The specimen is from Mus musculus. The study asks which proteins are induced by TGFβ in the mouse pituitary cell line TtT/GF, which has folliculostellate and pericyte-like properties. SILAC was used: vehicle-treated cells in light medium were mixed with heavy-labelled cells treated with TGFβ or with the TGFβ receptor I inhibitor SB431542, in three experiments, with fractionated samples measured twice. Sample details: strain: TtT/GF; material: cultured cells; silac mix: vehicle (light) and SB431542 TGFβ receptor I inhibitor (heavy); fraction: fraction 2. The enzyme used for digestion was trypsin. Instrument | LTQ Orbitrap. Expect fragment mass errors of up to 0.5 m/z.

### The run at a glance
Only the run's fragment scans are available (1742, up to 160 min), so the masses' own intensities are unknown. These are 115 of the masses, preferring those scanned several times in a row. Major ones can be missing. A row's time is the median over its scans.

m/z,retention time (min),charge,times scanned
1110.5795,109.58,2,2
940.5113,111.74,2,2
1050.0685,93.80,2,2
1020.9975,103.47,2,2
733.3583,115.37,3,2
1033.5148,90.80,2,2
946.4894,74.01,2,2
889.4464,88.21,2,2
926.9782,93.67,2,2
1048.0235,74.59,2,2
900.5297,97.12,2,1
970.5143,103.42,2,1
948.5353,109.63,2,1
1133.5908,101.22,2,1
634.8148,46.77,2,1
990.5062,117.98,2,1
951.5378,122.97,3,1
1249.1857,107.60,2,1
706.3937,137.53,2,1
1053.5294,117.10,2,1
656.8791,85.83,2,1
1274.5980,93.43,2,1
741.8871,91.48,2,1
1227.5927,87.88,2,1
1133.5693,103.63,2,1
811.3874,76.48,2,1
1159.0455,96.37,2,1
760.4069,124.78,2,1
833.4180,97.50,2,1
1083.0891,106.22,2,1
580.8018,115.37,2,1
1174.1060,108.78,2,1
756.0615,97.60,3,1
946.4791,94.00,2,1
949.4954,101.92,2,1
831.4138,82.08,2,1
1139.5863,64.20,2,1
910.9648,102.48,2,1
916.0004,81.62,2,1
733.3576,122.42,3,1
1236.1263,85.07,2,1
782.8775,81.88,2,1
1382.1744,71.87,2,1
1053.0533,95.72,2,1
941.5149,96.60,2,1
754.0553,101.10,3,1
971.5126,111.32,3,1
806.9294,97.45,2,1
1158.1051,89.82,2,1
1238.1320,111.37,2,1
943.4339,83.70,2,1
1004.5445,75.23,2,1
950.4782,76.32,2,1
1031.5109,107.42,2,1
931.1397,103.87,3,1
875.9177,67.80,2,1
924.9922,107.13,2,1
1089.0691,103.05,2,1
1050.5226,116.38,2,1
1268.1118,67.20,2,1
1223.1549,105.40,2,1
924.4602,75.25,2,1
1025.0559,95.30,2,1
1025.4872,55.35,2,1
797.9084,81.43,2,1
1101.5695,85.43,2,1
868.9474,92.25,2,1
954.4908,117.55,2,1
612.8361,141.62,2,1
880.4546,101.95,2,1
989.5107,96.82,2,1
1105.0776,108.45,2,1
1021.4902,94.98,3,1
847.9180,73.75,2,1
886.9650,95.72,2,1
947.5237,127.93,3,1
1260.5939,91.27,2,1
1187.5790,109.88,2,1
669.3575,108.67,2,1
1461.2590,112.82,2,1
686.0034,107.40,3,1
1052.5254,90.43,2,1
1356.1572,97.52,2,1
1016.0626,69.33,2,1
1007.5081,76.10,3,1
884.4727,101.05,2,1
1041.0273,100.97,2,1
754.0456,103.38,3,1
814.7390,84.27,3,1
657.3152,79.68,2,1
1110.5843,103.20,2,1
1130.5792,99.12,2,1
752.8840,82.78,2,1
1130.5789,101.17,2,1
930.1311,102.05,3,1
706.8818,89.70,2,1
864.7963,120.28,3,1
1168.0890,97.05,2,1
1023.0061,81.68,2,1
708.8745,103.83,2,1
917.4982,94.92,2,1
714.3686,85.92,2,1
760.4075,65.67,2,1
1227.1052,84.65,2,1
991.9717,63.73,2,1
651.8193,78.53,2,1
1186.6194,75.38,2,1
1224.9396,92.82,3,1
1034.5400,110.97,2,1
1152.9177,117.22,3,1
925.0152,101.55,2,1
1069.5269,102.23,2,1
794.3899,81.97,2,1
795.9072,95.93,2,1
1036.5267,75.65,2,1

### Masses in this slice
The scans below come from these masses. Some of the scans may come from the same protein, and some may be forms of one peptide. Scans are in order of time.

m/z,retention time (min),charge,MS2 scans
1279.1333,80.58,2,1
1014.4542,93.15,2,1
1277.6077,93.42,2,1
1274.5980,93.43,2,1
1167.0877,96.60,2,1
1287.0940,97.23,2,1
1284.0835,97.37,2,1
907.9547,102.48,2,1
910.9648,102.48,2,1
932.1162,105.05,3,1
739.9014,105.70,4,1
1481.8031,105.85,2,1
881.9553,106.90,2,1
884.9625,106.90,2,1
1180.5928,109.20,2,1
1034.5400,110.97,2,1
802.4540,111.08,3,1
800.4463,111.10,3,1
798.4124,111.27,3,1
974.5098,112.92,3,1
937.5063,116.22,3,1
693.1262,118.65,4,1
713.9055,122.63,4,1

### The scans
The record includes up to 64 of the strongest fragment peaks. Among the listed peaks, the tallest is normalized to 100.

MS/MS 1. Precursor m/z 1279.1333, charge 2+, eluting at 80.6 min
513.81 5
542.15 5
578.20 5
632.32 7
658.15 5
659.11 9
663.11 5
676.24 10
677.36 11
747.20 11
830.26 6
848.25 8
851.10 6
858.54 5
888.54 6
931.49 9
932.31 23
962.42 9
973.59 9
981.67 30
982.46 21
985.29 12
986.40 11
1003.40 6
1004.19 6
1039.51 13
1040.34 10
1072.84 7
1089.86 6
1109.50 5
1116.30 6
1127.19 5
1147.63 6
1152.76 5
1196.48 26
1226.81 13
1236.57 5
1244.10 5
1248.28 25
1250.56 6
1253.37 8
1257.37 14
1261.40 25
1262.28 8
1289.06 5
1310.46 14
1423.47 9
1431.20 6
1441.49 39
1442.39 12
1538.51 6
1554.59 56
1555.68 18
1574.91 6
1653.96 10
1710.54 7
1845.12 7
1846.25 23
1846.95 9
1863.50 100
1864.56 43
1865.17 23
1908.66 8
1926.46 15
Annotated peaks:
632.32: y5
747.20: y6
848.25: y7
962.42: y8
1109.50: y9
1196.48: y10
1310.46: y11
1441.49: y12
1554.59: y13
932.31: y16++
981.67: y17++
1039.51: y18++
1089.86: y19++
1003.40: b9
1116.30: b10
830.26: y7-H2O
1423.47: y12-H2O
578.20: b5-NH3
676.24: b6-H2O
985.29: b9-H2O
1908.66: b17-NH3
1442.39: y12 isotope
1555.68: y13 isotope
Peptide candidates:
  TYNTDVPLVLMNSFNTDEDTK[Label:13C(6)]K[Label:13C(6)] (99%)

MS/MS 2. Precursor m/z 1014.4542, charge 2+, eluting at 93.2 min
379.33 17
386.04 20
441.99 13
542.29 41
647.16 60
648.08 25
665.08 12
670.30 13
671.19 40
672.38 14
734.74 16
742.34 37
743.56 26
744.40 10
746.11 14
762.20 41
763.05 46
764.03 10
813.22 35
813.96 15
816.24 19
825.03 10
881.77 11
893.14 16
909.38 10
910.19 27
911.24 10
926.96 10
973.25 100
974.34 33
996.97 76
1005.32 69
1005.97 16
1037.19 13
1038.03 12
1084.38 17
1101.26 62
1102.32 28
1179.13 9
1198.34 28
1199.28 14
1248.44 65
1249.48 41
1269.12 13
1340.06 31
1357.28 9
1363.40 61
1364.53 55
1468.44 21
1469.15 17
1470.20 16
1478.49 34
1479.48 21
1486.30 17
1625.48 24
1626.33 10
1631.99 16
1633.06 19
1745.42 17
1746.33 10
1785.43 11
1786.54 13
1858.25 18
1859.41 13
Annotated peaks:
379.33: y3
542.29: y4
671.19: y5
742.34: y6
813.22: y7
973.25: y8
1101.26: y9
1248.44: y10
1363.40: y11
1478.49: y12
1625.48: y13
1785.43: y14
893.14: y14++
665.08: b5
926.96: b7
1357.28: b11
1486.30: b12
1084.38: y9-NH3
386.04: b3-NH3
647.16: b5-H2O
762.20: b6-H2O
763.05: b6-NH3
910.19: b7-NH3
1037.19: b8-H2O
1269.12: b10-NH3
1468.44: b12-H2O
1469.15: b12-NH3
1745.42: b14-NH3
1005.32: precursor-H2O++
672.38: y5 isotope
764.03: b6-NH3 isotope
911.24: b7-NH3 isotope
974.34: y8 isotope
1102.32: y9 isotope
1249.48: y10 isotope
1364.53: y11 isotope
1470.20: b12-NH3 isotope
1479.48: y12 isotope
1626.33: y13 isotope
1746.33: b14-NH3 isotope
1786.54: y14 isotope
Peptide candidates:
  QNC[Carbamidomethyl]FDDFQC[Carbamidomethyl]AAEYLIK[Label:13C(6)] (99%)

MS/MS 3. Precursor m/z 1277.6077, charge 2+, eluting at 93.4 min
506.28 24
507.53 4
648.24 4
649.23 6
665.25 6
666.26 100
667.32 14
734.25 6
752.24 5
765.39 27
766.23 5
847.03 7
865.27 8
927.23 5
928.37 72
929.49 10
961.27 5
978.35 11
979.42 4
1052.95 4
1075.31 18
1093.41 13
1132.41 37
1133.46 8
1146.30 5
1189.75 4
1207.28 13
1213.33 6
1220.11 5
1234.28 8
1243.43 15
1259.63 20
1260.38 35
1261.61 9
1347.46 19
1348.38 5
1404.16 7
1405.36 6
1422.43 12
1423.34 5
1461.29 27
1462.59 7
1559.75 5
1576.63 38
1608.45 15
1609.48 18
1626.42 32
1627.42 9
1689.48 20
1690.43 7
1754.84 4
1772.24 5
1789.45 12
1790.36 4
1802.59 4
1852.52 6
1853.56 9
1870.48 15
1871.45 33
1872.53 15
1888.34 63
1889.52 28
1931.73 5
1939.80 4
Annotated peaks:
506.28: y4
666.26: y5
765.39: y6
928.37: y7
1132.41: y9
1260.38: y10
1347.46: y11
1576.63: y13
1689.48: y14
1802.59: y15
1931.73: y16
752.24: b6
865.27: b7
978.35: b8
1093.41: b9
1207.28: b10
1422.43: b12
1626.42: b14
1789.45: b15
648.24: y5-H2O
649.23: y5-NH3
1243.43: y10-NH3
665.25: y11-H2O++
734.25: b6-H2O
847.03: b7-H2O
961.27: b8-NH3
1462.59: b13-NH3
1608.45: b14-H2O
1609.48: b14-NH3
1075.31: y8 or b9-H2O
1461.29: y12 or b13-H2O
667.32: y5 isotope
766.23: y6 isotope
929.49: y7 isotope
979.42: b8 isotope
1133.46: y9 isotope
1348.38: y11 isotope
1423.34: b12 isotope
1627.42: b14 isotope
1690.43: y14 isotope
1790.36: b15 isotope
Peptide candidates:
  SQMIYEIIDNSQGFYVC[Carbamidomethyl]PVER[Label:13C(6)] (99%)

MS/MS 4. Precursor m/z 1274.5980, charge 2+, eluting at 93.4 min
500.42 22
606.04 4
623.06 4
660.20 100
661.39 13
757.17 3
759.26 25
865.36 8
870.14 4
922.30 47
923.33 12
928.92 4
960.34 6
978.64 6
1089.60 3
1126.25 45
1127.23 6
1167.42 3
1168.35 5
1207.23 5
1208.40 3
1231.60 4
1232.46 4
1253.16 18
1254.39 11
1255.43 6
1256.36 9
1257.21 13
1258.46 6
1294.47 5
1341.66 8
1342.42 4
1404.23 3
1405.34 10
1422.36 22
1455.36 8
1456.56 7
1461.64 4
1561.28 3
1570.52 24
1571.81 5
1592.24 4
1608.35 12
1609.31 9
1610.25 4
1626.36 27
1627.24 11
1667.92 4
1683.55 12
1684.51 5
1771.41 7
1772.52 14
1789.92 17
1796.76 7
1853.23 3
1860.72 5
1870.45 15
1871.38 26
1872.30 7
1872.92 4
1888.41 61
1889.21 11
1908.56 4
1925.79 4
Compared with scan 3, the neutral mass is about 6.02 Da lighter. The peaks in common include that scan's b7, b10, b12, b14 and b15. Shifted by that mass: that scan's y4 to 500.42, y5 to 660.20, y6 to 759.26, y7 to 922.30, y9 to 1126.25.
Annotated peaks:
500.42: y4
660.20: y5
759.26: y6
922.30: y7
1126.25: y9
1341.66: y11
1455.36: y12
1570.52: y13
1683.55: y14
1796.76: y15
1925.79: y16
623.06: b5
865.36: b7
1207.23: b10
1294.47: b11
1422.36: b12
1626.36: b14
1789.92: b15
1888.41: b16
606.04: b5-NH3
960.34: b8-H2O
1405.34: b12-NH3
1461.64: b13-H2O
1772.52: b15-NH3
1860.72: a16
661.39: y5 isotope
923.33: y7 isotope
1127.23: y9 isotope
1208.40: b10 isotope
1456.56: y12 isotope
1627.24: b14 isotope
1684.51: y14 isotope
Peptide candidates:
  SQMIYEIIDNSQGFYVC[Carbamidomethyl]PVER (99%)

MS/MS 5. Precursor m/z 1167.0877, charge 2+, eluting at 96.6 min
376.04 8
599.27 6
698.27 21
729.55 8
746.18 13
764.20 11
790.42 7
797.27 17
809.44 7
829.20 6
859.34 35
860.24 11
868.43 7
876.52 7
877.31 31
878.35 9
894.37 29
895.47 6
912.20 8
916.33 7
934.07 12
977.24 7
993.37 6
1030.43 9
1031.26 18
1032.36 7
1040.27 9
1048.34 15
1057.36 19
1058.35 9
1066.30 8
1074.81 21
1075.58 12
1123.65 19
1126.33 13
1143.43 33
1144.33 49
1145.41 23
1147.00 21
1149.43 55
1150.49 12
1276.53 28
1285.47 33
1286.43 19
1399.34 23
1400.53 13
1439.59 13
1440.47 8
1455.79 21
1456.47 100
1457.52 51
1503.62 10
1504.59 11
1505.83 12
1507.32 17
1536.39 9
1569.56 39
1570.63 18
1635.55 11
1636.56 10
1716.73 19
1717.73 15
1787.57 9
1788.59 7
Annotated peaks:
698.27: y6
797.27: y7
912.20: y8
1285.47: y11
1456.47: y13
1569.56: y14
1716.73: y15
1074.81: y19++
1123.65: y20++
764.20: b7
877.31: b8
1048.34: b10
1635.55: b15
1057.36: y9-H2O
1439.59: y13-NH3
599.27: b6-H2O
746.18: b7-H2O
916.33: b9-H2O
1030.43: b10-H2O
1031.26: b10-NH3
1143.43: b11-H2O
1144.33: b11-NH3
859.34: b8-H2O or y15++
894.37: y16++ or y8-H2O
878.35: b8 isotope
1032.36: b10-NH3 isotope
1145.41: b11-NH3 isotope
1286.43: y11 isotope
1440.47: y13-NH3 isotope
1457.52: y13 isotope
1570.63: y14 isotope
1636.56: b15 isotope
1717.73: y15 isotope
Peptide candidates:
  SPPYTAFLGNLPYDVTEDSIK[Label:13C(6)] (99%)

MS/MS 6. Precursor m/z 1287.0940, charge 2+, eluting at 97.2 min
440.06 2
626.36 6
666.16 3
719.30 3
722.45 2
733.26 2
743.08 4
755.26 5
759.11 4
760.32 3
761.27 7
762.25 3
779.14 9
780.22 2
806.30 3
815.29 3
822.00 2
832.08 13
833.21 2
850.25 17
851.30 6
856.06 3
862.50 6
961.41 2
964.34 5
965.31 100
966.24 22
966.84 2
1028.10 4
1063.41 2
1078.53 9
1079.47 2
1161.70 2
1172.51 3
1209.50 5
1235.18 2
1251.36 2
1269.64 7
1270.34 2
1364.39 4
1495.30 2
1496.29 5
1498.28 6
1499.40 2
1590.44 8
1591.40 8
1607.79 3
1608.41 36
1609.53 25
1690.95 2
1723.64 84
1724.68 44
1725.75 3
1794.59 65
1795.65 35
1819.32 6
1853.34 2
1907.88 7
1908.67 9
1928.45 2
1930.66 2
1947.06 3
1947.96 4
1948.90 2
Annotated peaks:
440.06: y3
626.36: y4
755.26: y5
965.31: y7
1078.53: y8
1209.50: y9
1723.64: y13
862.50: y13++
1794.59: y14
1907.88: y15
1028.10: y16++
1063.41: y17++
666.16: b6
779.14: b7
850.25: b8
1364.39: b12
1495.30: b13
1608.41: b14
761.27: b7-H2O
832.08: b8-H2O
1590.44: b14-H2O
1930.66: b17-NH3
762.25: b7-H2O isotope
780.22: b7 isotope
833.21: b8-H2O isotope
966.24: y7 isotope
1079.47: y8 isotope
1591.40: b14-H2O isotope
1609.53: b14 isotope
1724.68: y13 isotope
1795.65: y14 isotope
Peptide candidates:
  C[Carbamidomethyl]GETAFIAPQC[Carbamidomethyl]EMIPIEWVC[Carbamidomethyl]R[Label:13C(6)] (99%)

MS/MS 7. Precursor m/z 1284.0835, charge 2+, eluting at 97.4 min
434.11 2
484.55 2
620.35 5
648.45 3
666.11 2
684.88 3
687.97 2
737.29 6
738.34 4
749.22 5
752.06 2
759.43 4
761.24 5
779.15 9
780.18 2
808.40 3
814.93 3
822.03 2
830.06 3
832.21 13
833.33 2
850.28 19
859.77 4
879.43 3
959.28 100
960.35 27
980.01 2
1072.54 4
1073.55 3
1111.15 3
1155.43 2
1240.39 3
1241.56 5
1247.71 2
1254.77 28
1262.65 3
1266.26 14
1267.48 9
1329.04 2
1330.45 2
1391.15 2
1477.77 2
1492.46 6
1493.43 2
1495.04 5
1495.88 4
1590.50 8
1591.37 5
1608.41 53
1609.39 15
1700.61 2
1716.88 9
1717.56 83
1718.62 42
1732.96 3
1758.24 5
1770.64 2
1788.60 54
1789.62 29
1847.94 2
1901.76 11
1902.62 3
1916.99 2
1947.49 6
Compared with scan 6, this peptide measures about 6.02 Da lighter. The peaks in common include that scan's b6, b7, b8 and b14. Shifted by that mass: scan 6's y3 to 434.11, y5 to 749.22, y7 to 959.28, y8 to 1072.54, y13 to 1717.56.
Annotated peaks:
434.11: y3
749.22: y5
959.28: y7
1072.54: y8
1492.46: y11
1717.56: y13
1788.60: y14
1901.76: y15
666.11: b6
779.15: b7
850.28: b8
1608.41: b14
1700.61: y13-NH3
1770.64: y14-H2O
761.24: b7-H2O
832.21: b8-H2O
1590.50: b14-H2O
780.18: b7 isotope
833.33: b8-H2O isotope
960.35: y7 isotope
1073.55: y8 isotope
1493.43: y11 isotope
1591.37: b14-H2O isotope
1609.39: b14 isotope
1718.62: y13 isotope
1789.62: y14 isotope
1902.62: y15 isotope
Peptide candidates:
  C[Carbamidomethyl]GETAFIAPQC[Carbamidomethyl]EMIPIEWVC[Carbamidomethyl]R (99%)

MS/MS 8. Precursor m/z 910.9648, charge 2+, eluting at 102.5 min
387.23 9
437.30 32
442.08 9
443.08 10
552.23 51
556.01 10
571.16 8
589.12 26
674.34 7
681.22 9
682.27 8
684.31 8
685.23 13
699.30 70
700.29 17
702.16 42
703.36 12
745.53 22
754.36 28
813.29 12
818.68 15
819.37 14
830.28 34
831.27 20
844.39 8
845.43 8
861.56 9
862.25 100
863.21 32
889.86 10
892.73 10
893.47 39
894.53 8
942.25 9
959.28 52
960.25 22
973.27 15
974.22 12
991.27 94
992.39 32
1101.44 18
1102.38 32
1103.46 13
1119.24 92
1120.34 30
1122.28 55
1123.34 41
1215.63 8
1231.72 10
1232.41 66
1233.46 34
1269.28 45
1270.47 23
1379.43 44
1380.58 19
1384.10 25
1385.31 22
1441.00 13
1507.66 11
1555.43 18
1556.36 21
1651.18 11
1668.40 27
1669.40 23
Annotated peaks:
437.30: y4
552.23: y5
699.30: y6
862.25: y7
991.27: y8
1119.24: y9
1232.41: y10
1379.43: y11
1507.66: y12
754.36: y12++
818.68: y13++
442.08: b4
589.12: b5
702.16: b6
830.28: b7
959.28: b8
1122.28: b9
1269.28: b10
1555.43: b13
1668.40: b14
844.39: y7-H2O
973.27: y8-H2O
1215.63: y10-NH3
571.16: b5-H2O
684.31: b6-H2O
685.23: b6-NH3
813.29: b7-NH3
942.25: b8-NH3
674.34: a6
681.22: y6-H2O or y11-H2O++
700.29: y6 isotope
703.36: b6 isotope
831.27: b7 isotope
863.21: y7 isotope
960.25: b8 isotope
992.39: y8 isotope
1120.34: y9 isotope
1123.34: b9 isotope
1233.46: y10 isotope
1270.47: b10 isotope
1380.58: y11 isotope
1556.36: b13 isotope
1669.40: b14 isotope
Peptide candidates:
  ALEQFLQEYFDGNLK[Label:13C(6)] (99%)

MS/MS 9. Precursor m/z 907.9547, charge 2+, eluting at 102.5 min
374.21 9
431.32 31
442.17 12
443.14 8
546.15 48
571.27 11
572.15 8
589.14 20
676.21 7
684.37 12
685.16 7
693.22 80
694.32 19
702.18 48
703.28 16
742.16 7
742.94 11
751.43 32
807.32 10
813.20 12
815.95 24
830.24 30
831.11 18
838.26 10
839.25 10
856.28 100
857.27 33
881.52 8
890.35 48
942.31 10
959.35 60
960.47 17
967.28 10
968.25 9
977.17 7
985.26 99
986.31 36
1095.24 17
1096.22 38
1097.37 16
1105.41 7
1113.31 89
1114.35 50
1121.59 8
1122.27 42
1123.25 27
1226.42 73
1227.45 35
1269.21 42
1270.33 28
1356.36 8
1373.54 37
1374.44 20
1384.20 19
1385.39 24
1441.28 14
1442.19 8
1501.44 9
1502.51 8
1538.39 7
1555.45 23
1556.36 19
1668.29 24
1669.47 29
Compared with scan 8, this peptide measures about 6.02 Da lighter. Recurring here: scan 8's b4, b5, b6, b7, b8, b9 and b13. Moved by the same mass: scan 8's y5 to 546.15, y6 to 693.22, y7 to 856.28, y8 to 985.26, y9 to 1113.31.
Annotated peaks:
374.21: y3
546.15: y5
693.22: y6
856.28: y7
985.26: y8
1113.31: y9
1226.42: y10
1373.54: y11
1501.44: y12
751.43: y12++
815.95: y13++
442.17: b4
589.14: b5
702.18: b6
830.24: b7
959.35: b8
1122.27: b9
1555.45: b13
676.21: y6-NH3
838.26: y7-H2O
839.25: y7-NH3
967.28: y8-H2O
1095.24: y9-H2O
742.16: y12-H2O++
571.27: b5-H2O
813.20: b7-NH3
942.31: b8-NH3
1105.41: b9-NH3
1538.39: b13-NH3
694.32: y6 isotope
703.28: b6 isotope
831.11: b7 isotope
857.27: y7 isotope
960.47: b8 isotope
986.31: y8 isotope
1114.35: y9 isotope
1123.25: b9 isotope
1227.45: y10 isotope
1374.44: y11 isotope
1502.51: y12 isotope
1556.36: b13 isotope
Peptide candidates:
  ALEQFLQEYFDGNLK (99%)

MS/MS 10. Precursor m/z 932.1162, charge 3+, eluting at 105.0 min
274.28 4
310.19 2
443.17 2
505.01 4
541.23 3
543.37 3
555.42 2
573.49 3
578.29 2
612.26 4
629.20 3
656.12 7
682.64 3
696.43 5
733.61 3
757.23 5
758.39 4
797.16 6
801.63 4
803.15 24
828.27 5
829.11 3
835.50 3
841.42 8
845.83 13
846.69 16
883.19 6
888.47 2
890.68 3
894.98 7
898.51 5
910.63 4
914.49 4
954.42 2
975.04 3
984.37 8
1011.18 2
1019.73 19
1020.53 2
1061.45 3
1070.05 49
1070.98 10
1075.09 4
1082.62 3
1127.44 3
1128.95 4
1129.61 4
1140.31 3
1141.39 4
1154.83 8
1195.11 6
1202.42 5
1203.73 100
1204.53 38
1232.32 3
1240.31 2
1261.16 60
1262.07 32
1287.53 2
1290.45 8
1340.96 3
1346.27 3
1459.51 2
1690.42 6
Annotated peaks:
612.26: y10++
845.83: y15++
984.37: y17++
1019.73: y18++
1070.05: y19++
1203.73: y22++
803.15: y22+++
1261.16: y23++
1340.96: y24++
656.12: b6
757.23: b7
828.27: b8
829.11: b8 isotope
Peptide candidates:
  IC[Carbamidomethyl]DPGLTAFEPEALGNLVEGMDFHR[Label:13C(6)] (99%)

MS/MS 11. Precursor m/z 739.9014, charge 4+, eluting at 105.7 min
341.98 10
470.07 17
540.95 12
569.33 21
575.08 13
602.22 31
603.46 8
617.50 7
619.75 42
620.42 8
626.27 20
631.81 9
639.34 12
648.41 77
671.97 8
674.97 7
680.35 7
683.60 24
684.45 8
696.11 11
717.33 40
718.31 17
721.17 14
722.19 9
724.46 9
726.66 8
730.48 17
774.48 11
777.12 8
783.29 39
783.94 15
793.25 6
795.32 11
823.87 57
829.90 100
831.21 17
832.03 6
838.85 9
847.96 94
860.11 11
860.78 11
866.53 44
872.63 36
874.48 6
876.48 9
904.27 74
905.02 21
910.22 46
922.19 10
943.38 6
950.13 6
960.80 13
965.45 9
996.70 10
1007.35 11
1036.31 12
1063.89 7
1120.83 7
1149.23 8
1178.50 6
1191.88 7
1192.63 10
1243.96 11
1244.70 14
Annotated peaks:
602.22: y6
717.33: y7
943.38: y9
540.95: y10++
569.33: y11++
619.75: y12++
648.41: y13++
783.29: y16++
847.96: y17++
904.27: y18++
960.80: y19++
996.70: y20++
1243.96: y25++
829.90: y25+++
872.63: y26+++
341.98: b3
470.07: b4
696.11: b6
795.32: b7
866.53: b8
965.45: b9
860.11: b17++
1007.35: b20++
1063.89: b21++
1120.83: b22++
1178.50: b23++
674.97: y14-H2O++
774.48: y16-H2O++
910.22: y27+++ or b18++
718.31: y7 isotope
Peptide candidates:
  DLLQPEVAVALLEAQAGTGHIIDPATSAR (99%)

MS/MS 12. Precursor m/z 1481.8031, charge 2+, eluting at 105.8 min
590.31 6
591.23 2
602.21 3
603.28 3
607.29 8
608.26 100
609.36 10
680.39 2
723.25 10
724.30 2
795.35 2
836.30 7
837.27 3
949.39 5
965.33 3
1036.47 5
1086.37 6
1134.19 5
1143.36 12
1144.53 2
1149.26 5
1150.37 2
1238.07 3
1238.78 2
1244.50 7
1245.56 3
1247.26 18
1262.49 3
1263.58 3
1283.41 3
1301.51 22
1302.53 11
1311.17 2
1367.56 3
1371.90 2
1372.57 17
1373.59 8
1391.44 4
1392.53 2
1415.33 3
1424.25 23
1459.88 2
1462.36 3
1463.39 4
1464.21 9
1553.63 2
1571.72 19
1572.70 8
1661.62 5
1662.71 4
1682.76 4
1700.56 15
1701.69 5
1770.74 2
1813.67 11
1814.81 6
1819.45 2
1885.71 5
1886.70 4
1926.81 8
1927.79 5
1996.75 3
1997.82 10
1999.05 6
Against scan 11, the neutral mass is about 6.02 Da heavier. Shared peaks include that scan's b7 and b9. Shifted by that mass, divided by the ion's charge: scan 11's y6 to 608.26, y7 to 723.25, y9 to 949.39, y25++ to 1247.26.
Annotated peaks:
608.26: y6
723.25: y7
836.30: y8
949.39: y9
1086.37: y10
1143.36: y11
1301.51: y13
1372.57: y14
1571.72: y16
1700.56: y17
1813.67: y18
1926.81: y19
1997.82: y20
1134.19: y23++
1247.26: y25++
1311.17: y26++
1367.56: y27++
1424.25: y28++
795.35: b7
965.33: b9
1036.47: b10
1262.49: b12
1661.62: b16
590.31: y6-H2O
1283.41: y13-H2O
1553.63: y16-H2O
1682.76: y17-H2O
1996.75: b20-NH3
609.36: y6 isotope
724.30: y7 isotope
837.27: y8 isotope
1144.53: y11 isotope
1263.58: b12 isotope
1302.53: y13 isotope
1662.71: b16 isotope
1814.81: y18 isotope
1927.79: y19 isotope
Peptide candidates:
  DLLQPEVAVALLEAQAGTGHIIDPATSAR[Label:13C(6)] (99%)

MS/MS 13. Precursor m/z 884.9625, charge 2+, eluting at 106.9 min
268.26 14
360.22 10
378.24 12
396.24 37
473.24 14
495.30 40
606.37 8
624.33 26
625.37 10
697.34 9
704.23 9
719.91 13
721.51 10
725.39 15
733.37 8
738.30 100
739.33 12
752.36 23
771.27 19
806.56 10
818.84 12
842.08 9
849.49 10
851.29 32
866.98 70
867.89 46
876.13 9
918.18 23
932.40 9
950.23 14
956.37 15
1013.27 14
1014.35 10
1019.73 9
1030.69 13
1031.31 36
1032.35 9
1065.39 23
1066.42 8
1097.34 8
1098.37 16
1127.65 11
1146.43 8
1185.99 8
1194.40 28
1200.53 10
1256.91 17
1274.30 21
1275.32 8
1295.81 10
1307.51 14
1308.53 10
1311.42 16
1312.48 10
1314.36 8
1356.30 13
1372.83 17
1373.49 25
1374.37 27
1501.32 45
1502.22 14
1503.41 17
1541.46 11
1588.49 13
Annotated peaks:
396.24: y3
495.30: y4
624.33: y5
738.30: y6
851.29: y7
950.23: y8
1065.39: y9
1194.40: y10
1307.51: y11
704.23: b7
918.18: b9
1031.31: b10
1274.30: b12
1373.49: b13
1501.32: b14
1588.49: b15
932.40: y8-H2O
1013.27: b10-H2O
625.37: y5 isotope
739.33: y6 isotope
1014.35: b10-H2O isotope
1032.35: b10 isotope
1066.42: y9 isotope
1275.32: b12 isotope
1308.53: y11 isotope
1374.37: b13 isotope
1502.22: b14 isotope
Peptide candidates:
  GGVTFLEDVLNEVQSR[Label:13C(6)] (99%)

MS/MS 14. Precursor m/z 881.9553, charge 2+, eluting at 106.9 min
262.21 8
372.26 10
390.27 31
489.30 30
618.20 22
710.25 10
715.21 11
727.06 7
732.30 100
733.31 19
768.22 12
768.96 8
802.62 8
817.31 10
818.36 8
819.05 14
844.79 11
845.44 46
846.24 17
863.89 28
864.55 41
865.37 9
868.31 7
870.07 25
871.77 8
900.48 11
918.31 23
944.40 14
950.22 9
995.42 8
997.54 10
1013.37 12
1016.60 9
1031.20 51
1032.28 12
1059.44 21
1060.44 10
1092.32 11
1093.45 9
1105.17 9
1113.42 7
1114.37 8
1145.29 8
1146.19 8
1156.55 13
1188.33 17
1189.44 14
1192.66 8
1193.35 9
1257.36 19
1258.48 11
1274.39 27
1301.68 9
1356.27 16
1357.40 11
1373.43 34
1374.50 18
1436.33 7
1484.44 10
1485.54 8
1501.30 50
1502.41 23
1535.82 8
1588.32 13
Against scan 13, this peptide measures about 6.01 Da lighter. The peaks in common include that scan's b9, b10, b12 and b13. Shifted by that mass: that scan's y3 to 390.27, y4 to 489.30, y5 to 618.20, y6 to 732.30, y7 to 845.44.
Annotated peaks:
262.21: y2
390.27: y3
489.30: y4
618.20: y5
732.30: y6
845.44: y7
944.40: y8
1059.44: y9
1188.33: y10
1301.68: y11
918.31: b9
1031.20: b10
1145.29: b11
1274.39: b12
1373.43: b13
715.21: y6-NH3
1013.37: b10-H2O
1257.36: b12-NH3
1484.44: b14-NH3
733.31: y6 isotope
846.24: y7 isotope
1032.28: b10 isotope
1060.44: y9 isotope
1189.44: y10 isotope
1258.48: b12-NH3 isotope
1374.50: b13 isotope
1485.54: b14-NH3 isotope
Peptide candidates:
  GGVTFLEDVLNEVQSR (99%)

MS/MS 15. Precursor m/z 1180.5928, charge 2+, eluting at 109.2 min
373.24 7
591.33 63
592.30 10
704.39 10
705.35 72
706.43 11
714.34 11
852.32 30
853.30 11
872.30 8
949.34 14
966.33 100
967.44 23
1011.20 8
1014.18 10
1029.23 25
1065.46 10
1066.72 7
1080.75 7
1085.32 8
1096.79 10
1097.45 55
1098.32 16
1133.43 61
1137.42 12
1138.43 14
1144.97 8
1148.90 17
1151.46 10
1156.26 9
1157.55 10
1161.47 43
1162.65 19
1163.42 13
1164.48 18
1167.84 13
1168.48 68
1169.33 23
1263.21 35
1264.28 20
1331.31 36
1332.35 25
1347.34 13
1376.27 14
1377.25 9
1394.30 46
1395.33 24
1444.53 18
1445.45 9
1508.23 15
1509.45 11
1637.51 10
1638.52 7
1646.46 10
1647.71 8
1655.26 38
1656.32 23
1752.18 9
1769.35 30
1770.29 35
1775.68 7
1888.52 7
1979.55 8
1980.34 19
Annotated peaks:
591.33: y5
705.35: y6
852.32: y7
966.33: y8
1097.45: y9
1168.48: y10
1331.31: y11
1444.53: y12
1646.46: y14
1775.68: y15
1888.52: y16
373.24: b3
1029.23: b9
1263.21: b11
1394.30: b12
1508.23: b13
1655.26: b14
1769.35: b15
1979.55: b17
949.34: y8-NH3
1151.46: y10-NH3
1011.20: b9-H2O
1376.27: b12-H2O
1637.51: b14-H2O
592.30: y5 isotope
706.43: y6 isotope
853.30: y7 isotope
967.44: y8 isotope
1098.32: y9 isotope
1169.33: y10 isotope
1264.28: b11 isotope
1332.35: y11 isotope
1377.25: b12-H2O isotope
1395.33: b12 isotope
1445.45: y12 isotope
1656.32: b14 isotope
1770.29: b15 isotope
Peptide candidates:
  GWEVLESDLYAMNFNPIISR[Label:13C(6)] (99%)

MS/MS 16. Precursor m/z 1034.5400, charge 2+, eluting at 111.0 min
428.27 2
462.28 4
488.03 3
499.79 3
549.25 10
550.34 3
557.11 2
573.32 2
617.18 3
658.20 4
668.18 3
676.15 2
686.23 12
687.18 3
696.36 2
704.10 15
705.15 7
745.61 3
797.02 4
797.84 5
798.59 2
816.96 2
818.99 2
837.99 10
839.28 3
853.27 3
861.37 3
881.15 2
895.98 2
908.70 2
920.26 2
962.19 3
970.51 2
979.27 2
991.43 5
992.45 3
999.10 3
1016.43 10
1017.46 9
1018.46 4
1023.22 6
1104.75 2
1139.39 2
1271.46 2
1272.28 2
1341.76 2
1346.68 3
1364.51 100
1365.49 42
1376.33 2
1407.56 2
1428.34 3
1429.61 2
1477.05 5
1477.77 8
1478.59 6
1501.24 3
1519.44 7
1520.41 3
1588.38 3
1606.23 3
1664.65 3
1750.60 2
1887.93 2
Annotated peaks:
462.28: y4
549.25: y5
696.36: y6
1364.51: y12
1477.77: y13
704.10: b6
1271.46: b11
1519.44: b13
1346.68: y12-H2O
686.23: b6-H2O
676.15: a6
550.34: y5 isotope
687.18: b6-H2O isotope
705.15: b6 isotope
1272.28: b11 isotope
1365.49: y12 isotope
1478.59: y13 isotope
1520.41: b13 isotope
Peptide candidates:
  MGESWIPEDLLTFSPVLK[Label:13C(6)] (85%)
  something else (15%)

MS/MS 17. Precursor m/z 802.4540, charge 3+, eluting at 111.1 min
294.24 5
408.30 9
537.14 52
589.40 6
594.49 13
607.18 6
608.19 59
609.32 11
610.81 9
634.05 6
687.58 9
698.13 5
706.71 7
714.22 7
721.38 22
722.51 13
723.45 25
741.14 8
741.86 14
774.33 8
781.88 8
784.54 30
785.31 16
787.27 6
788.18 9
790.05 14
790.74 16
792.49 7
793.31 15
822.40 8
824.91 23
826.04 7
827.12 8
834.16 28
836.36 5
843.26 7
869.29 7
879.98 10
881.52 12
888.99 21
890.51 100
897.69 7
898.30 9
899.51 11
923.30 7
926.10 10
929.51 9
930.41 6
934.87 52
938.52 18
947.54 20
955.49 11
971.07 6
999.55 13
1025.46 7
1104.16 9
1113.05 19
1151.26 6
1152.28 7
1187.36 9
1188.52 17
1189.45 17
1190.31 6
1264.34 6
Annotated peaks:
294.24: y2
408.30: y3
537.14: y4
608.19: y5
721.38: y6
822.40: y7
923.30: y8
790.74: y14++
898.30: y16++
947.54: y17++
1025.46: y19++
955.49: b9
741.86: b14++
792.49: b15++
899.51: b17++
934.87: b18++
999.55: b19++
1113.05: b21++
888.99: y16-H2O++
890.51: b17-H2O++
926.10: b18-H2O++
1104.16: b21-H2O++
938.52: y17-H2O++ or b9-NH3
609.32: y5 isotope
722.51: y6 isotope
Peptide candidates:
  EIIGVVSQEPVLFATTIAENIR[Label:13C(6)] (99%)

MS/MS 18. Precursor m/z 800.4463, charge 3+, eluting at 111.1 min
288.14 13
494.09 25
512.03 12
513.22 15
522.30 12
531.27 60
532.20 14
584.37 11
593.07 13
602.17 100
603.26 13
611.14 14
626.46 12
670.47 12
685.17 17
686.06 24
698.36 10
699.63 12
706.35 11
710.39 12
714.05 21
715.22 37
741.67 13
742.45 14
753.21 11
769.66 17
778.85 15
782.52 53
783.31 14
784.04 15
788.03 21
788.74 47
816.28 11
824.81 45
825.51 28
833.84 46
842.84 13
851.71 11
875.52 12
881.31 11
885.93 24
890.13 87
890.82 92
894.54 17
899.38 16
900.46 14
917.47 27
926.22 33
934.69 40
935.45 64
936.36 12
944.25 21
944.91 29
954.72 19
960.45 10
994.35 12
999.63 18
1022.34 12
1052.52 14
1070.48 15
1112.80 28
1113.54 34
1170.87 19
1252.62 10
Compared with scan 17, this peptide measures about 6.02 Da lighter. Recurring here: that scan's b18++, b19++ and b21++. Moved by the same mass: that scan's y2 to 288.14, y4 to 531.27, y5 to 602.17, y6 to 715.22, y7 to 816.28.
Annotated peaks:
288.14: y2
531.27: y4
602.17: y5
715.22: y6
816.28: y7
917.47: y8
851.71: y15++
944.91: y17++
994.35: y18++
1022.34: y19++
611.14: b6
698.36: b7
1052.52: b10
706.35: b13++
934.69: b18++
999.63: b19++
1113.54: b21++
513.22: y4-H2O
833.84: b16-H2O++
926.22: b18-H2O++
899.38: b17++ or y8-H2O
532.20: y4 isotope
603.26: y5 isotope
Peptide candidates:
  EIIGVVSQEPVLFATTIAENIR (99%)

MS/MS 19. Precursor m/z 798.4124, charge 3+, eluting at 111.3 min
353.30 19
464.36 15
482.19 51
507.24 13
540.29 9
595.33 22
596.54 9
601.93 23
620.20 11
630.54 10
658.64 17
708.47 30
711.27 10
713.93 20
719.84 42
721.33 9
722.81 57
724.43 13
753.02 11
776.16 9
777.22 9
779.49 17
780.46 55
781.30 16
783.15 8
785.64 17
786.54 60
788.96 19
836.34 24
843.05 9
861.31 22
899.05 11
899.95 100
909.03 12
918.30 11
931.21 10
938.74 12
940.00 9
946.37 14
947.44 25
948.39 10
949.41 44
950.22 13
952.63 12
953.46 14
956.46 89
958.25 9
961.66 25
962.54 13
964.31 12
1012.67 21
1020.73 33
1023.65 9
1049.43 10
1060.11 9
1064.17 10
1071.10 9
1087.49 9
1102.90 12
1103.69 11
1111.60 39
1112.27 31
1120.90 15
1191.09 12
Annotated peaks:
353.30: y3
482.19: y4
595.33: y5
708.47: y6
836.34: y7
949.41: y8
601.93: y11++
630.54: y12++
724.43: y14++
861.31: y16++
786.54: b7
946.37: b8
722.81: b14++
779.49: b15++
899.95: b17++
956.46: b18++
1020.73: b19++
540.29: b5-H2O
713.93: b14-H2O++
1112.27: b21-H2O++
918.30: y17++ or a8
950.22: y8 isotope
Peptide candidates:
  ELDLSNNC[Carbamidomethyl]MGGPGVLQLLESLK[Label:13C(6)] (99%)

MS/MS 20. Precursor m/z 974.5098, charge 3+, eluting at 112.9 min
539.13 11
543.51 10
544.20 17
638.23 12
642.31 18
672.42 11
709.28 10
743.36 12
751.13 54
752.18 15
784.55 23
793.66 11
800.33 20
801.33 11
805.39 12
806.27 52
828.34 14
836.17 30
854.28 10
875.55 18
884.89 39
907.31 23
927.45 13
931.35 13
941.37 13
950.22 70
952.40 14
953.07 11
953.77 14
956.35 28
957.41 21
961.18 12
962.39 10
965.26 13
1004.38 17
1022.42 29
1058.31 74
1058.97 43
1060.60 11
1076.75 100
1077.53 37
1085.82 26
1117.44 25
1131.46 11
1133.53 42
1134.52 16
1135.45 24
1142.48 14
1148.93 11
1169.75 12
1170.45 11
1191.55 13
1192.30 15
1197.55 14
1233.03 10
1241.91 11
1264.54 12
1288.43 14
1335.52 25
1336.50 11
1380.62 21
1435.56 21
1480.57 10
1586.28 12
Annotated peaks:
539.13: y5
709.28: y7
806.27: y8
907.31: y9
1022.42: y10
1135.45: y11
1335.52: y13
1085.82: y21++
1142.48: y22++
1241.91: y24++
751.13: b6
793.66: b14++
950.22: b17++
1058.31: b19++
1004.38: y10-H2O
1117.44: y11-H2O
1133.53: y22-H2O++
828.34: b15-H2O++
884.89: b16-H2O++
941.37: b17-H2O++
752.18: b6 isotope
1336.50: y13 isotope
Peptide candidates:
  FMC[Carbamidomethyl]AQLPNPVLDSISIIDTPGILSGEK[Label:13C(6)] (90%)

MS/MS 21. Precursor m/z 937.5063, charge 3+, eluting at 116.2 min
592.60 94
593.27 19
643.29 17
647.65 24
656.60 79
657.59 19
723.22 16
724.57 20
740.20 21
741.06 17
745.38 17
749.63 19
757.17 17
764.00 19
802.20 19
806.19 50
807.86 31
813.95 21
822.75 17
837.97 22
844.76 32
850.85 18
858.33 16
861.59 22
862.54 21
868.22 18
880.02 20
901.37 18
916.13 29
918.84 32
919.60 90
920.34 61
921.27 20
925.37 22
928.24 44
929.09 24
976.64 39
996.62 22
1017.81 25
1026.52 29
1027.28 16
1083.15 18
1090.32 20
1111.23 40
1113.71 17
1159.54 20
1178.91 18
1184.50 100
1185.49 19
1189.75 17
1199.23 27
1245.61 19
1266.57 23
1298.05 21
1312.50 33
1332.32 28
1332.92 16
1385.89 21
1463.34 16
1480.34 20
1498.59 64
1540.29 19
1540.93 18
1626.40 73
Annotated peaks:
643.29: y5
757.17: y6
1184.50: y10
592.60: y10++
1312.50: y11
656.60: y11++
806.19: y14++
919.60: y16++
976.64: y17++
1026.52: y18++
1111.23: y20++
858.33: b9
1498.59: b15
749.63: b15++
813.95: b16++
1185.49: y10 isotope
Peptide candidates:
  TISSSLAVVDLIDAIQPGC[Carbamidomethyl]INYDLVK[Label:13C(6)] (90%)

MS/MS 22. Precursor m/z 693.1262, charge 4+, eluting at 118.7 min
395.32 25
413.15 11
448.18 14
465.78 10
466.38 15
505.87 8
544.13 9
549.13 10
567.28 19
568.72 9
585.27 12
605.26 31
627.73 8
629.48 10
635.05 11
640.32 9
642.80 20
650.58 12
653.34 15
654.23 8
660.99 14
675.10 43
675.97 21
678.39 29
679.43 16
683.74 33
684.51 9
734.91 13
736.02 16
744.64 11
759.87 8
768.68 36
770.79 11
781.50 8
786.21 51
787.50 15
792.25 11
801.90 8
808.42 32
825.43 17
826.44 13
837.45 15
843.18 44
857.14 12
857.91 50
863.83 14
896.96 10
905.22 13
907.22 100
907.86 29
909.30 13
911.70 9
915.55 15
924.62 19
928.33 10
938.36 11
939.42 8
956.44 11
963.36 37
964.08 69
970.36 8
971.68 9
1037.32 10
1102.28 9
Annotated peaks:
395.32: y3
466.38: y4
567.28: y5
956.44: y8
808.42: b14++
857.91: b15++
907.22: b16++
605.26: b16+++
964.08: b17++
1102.28: b19++
768.68: b20+++
448.18: y4-H2O
825.43: y7-H2O
Peptide candidates:
  IK[Label:13C(6)]EDEDDK[Label:13C(6)]TVMDLAVVLFETATLR[Label:13C(6)] (99%)

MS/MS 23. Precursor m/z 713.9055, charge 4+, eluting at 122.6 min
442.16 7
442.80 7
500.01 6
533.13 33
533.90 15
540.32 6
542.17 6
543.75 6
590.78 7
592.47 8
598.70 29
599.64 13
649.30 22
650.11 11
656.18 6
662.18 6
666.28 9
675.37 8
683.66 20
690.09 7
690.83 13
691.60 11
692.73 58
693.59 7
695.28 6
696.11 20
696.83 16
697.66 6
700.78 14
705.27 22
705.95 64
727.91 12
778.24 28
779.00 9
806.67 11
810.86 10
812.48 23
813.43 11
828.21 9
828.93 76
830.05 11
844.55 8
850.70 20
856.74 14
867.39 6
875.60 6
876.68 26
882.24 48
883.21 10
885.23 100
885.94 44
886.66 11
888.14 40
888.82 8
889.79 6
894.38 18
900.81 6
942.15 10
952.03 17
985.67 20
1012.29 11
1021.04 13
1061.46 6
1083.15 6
Annotated peaks:
592.47: y10++
692.73: y12++
828.93: y15++
885.94: y16++
942.15: y17++
1021.04: y19++
856.74: y25+++
894.38: y26+++
656.18: b7
812.48: b9
649.30: b14++
885.23: b19++
867.39: y7-NH3
695.28: b8-H2O
985.67: y8 or y18++
813.43: b9 isotope
Peptide candidates:
  TALLDAAGVASLLTTAEAVVTEIPK[Label:13C(6)]EEK[Label:13C(6)] (99%)

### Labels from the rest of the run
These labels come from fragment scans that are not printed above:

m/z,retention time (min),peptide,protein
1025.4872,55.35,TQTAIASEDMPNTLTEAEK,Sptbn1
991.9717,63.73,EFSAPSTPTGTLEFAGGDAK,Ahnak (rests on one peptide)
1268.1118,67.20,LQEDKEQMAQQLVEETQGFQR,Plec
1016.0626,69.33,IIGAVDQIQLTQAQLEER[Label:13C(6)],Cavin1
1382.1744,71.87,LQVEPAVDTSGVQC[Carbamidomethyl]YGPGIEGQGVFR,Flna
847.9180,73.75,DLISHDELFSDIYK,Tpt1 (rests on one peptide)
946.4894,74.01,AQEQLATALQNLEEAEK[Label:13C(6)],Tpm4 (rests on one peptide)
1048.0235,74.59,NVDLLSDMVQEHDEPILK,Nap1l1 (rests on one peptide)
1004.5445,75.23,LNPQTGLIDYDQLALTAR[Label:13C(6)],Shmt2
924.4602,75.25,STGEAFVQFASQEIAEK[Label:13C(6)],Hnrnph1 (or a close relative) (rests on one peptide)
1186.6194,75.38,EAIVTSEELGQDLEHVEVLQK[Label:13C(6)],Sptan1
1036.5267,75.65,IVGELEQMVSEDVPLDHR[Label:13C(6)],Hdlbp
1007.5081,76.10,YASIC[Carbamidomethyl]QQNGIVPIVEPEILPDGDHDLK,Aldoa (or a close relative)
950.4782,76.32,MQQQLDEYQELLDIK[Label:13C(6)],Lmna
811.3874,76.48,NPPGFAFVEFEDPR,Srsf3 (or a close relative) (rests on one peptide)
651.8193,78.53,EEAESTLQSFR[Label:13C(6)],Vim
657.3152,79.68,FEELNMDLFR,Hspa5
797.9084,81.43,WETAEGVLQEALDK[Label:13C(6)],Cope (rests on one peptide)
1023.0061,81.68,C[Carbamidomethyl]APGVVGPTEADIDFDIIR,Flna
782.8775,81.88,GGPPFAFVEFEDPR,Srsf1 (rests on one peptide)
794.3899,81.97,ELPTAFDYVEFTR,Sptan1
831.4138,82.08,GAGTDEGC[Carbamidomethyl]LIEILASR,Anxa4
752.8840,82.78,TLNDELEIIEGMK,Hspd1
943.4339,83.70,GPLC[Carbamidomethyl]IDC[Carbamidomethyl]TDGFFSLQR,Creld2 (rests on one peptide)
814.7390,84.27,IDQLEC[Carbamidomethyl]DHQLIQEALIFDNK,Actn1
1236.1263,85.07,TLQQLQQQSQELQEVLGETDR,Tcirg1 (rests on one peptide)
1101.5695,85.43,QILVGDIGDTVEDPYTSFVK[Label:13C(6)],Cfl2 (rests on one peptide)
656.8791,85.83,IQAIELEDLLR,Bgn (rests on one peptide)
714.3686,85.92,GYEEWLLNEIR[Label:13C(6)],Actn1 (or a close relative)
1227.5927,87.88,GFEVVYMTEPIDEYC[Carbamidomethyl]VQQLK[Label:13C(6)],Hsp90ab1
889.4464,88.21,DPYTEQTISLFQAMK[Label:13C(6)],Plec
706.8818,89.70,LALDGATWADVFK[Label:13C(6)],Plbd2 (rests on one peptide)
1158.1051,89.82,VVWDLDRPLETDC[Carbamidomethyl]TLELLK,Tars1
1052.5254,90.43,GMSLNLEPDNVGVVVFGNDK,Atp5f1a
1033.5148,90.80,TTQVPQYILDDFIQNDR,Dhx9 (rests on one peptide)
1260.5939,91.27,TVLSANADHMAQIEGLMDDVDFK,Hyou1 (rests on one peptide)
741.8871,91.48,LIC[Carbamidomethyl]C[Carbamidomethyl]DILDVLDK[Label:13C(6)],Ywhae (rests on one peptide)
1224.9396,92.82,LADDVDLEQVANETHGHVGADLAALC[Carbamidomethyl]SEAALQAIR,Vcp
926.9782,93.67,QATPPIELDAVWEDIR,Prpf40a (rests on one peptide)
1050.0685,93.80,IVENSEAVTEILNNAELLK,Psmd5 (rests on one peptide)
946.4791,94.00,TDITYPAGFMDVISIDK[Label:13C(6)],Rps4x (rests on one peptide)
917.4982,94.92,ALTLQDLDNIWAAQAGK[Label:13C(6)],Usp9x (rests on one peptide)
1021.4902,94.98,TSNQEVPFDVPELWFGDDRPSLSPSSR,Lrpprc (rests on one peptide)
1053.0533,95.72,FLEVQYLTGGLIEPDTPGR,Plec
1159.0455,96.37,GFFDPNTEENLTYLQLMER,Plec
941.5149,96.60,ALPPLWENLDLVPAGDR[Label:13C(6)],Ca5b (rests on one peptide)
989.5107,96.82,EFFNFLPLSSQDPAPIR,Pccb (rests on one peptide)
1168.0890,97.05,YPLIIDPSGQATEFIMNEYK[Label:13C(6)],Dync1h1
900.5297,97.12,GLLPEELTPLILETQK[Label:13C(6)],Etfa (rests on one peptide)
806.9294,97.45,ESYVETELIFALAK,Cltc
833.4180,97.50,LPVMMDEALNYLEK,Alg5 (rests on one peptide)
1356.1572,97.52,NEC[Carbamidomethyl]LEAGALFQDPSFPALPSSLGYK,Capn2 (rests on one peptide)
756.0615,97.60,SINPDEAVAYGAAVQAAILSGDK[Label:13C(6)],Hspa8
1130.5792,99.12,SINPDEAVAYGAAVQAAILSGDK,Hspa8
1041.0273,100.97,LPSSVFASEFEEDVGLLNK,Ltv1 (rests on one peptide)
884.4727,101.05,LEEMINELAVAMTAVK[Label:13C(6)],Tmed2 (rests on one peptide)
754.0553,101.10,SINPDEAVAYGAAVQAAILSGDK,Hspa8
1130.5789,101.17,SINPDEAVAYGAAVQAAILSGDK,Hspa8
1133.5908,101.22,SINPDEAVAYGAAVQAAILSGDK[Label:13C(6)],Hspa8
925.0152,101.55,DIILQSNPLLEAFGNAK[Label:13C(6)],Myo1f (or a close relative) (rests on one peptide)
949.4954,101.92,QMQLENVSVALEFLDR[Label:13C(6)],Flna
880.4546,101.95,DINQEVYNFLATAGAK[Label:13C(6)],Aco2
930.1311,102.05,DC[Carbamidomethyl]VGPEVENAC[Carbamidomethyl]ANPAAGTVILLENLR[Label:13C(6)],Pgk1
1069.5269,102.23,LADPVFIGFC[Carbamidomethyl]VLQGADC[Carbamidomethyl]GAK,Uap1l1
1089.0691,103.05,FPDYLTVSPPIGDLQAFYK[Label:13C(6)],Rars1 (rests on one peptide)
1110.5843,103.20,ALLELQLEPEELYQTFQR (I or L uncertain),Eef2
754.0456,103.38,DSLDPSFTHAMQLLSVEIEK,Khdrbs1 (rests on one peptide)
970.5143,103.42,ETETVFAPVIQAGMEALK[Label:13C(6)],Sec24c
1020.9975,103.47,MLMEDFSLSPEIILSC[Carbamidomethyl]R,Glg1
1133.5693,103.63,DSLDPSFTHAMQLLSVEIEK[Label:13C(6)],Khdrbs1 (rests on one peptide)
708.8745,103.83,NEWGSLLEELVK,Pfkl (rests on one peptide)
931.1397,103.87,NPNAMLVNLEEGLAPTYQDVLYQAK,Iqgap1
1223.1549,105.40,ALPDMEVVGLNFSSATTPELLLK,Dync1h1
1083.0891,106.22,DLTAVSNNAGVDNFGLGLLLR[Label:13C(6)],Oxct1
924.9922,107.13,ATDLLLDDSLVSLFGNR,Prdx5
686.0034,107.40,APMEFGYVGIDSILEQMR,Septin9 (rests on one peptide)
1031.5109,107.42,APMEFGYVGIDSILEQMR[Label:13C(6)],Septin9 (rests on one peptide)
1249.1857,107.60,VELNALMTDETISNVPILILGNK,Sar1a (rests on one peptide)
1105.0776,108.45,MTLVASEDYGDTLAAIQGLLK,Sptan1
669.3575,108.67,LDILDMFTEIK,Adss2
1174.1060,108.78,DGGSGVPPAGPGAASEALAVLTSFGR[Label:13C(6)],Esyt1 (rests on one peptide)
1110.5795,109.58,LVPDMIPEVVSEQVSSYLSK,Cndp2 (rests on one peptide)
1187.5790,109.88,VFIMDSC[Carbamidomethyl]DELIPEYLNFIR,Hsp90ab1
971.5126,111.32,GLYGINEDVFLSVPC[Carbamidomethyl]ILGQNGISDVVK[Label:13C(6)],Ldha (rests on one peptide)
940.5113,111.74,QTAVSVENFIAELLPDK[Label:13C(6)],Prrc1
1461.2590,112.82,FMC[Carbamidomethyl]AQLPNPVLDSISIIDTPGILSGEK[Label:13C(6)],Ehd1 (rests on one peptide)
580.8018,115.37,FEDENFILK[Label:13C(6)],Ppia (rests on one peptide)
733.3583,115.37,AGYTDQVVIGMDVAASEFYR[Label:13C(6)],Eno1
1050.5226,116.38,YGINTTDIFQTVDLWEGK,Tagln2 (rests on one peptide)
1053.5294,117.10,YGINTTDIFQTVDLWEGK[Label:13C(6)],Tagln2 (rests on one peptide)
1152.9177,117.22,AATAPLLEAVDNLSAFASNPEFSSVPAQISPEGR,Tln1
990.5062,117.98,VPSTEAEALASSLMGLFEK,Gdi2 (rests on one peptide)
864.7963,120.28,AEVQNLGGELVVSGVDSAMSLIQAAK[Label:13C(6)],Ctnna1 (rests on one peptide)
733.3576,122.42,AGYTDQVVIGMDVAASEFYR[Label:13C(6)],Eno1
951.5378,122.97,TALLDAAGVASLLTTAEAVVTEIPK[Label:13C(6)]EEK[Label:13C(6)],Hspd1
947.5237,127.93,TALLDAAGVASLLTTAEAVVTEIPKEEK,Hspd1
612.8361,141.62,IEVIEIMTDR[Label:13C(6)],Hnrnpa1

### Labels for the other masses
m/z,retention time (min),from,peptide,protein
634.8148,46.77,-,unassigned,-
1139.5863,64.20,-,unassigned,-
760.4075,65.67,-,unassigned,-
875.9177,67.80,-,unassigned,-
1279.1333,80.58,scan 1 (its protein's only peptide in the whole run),TYNTDVPLVLMNSFNTDEDTK[Label:13C(6)]K[Label:13C(6)],Ugp2 (rests on one peptide)
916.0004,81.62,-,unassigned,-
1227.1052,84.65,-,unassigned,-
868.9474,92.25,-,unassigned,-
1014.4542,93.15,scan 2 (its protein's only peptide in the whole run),QNC[Carbamidomethyl]FDDFQC[Carbamidomethyl]AAEYLIK[Label:13C(6)],Prep (rests on one peptide)
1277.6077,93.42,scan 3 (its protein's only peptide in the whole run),SQMIYEIIDNSQGFYVC[Carbamidomethyl]PVER[Label:13C(6)],Psat1 (rests on one peptide)
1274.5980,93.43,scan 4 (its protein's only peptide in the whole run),SQMIYEIIDNSQGFYVC[Carbamidomethyl]PVER,Psat1 (rests on one peptide)
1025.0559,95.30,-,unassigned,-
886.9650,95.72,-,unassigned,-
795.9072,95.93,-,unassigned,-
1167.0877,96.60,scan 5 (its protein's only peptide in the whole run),SPPYTAFLGNLPYDVTEDSIK[Label:13C(6)],Eif4b (rests on one peptide)
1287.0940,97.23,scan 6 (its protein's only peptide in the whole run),C[Carbamidomethyl]GETAFIAPQC[Carbamidomethyl]EMIPIEWVC[Carbamidomethyl]R[Label:13C(6)],Paics (rests on one peptide)
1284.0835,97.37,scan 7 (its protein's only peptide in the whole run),C[Carbamidomethyl]GETAFIAPQC[Carbamidomethyl]EMIPIEWVC[Carbamidomethyl]R,Paics (rests on one peptide)
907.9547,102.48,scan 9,ALEQFLQEYFDGNLK,Pdia3
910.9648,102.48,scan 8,ALEQFLQEYFDGNLK[Label:13C(6)],Pdia3
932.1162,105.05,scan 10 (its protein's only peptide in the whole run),IC[Carbamidomethyl]DPGLTAFEPEALGNLVEGMDFHR[Label:13C(6)],Camk2d (rests on one peptide)
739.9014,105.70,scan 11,DLLQPEVAVALLEAQAGTGHIIDPATSAR,Plec
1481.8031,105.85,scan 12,DLLQPEVAVALLEAQAGTGHIIDPATSAR[Label:13C(6)],Plec
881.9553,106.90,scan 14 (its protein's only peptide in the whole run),GGVTFLEDVLNEVQSR,Rars2 (rests on one peptide)
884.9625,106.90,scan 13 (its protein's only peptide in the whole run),GGVTFLEDVLNEVQSR[Label:13C(6)],Rars2 (rests on one peptide)
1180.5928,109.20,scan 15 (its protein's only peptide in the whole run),GWEVLESDLYAMNFNPIISR[Label:13C(6)],Nqo1 (rests on one peptide)
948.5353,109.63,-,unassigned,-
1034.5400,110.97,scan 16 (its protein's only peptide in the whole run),MGESWIPEDLLTFSPVLK[Label:13C(6)],Cox15 (rests on one peptide)
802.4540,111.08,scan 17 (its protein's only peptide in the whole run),EIIGVVSQEPVLFATTIAENIR[Label:13C(6)],Abcb1a (or a close relative) (rests on one peptide)
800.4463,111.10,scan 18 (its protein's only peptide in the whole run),EIIGVVSQEPVLFATTIAENIR,Abcb1a (or a close relative) (rests on one peptide)
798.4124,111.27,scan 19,ELDLSNNC[Carbamidomethyl]MGGPGVLQLLESLK[Label:13C(6)],Rnh1
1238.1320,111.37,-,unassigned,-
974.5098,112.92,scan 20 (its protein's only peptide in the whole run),FMC[Carbamidomethyl]AQLPNPVLDSISIIDTPGILSGEK[Label:13C(6)],Ehd1 (rests on one peptide)
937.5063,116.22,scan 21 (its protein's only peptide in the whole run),TISSSLAVVDLIDAIQPGC[Carbamidomethyl]INYDLVK[Label:13C(6)],Pls3 (rests on one peptide)
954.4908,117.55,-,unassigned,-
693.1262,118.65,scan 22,IK[Label:13C(6)]EDEDDK[Label:13C(6)]TVMDLAVVLFETATLR[Label:13C(6)],Hsp90b1
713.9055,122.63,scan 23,TALLDAAGVASLLTTAEAVVTEIPK[Label:13C(6)]EEK[Label:13C(6)],Hspd1
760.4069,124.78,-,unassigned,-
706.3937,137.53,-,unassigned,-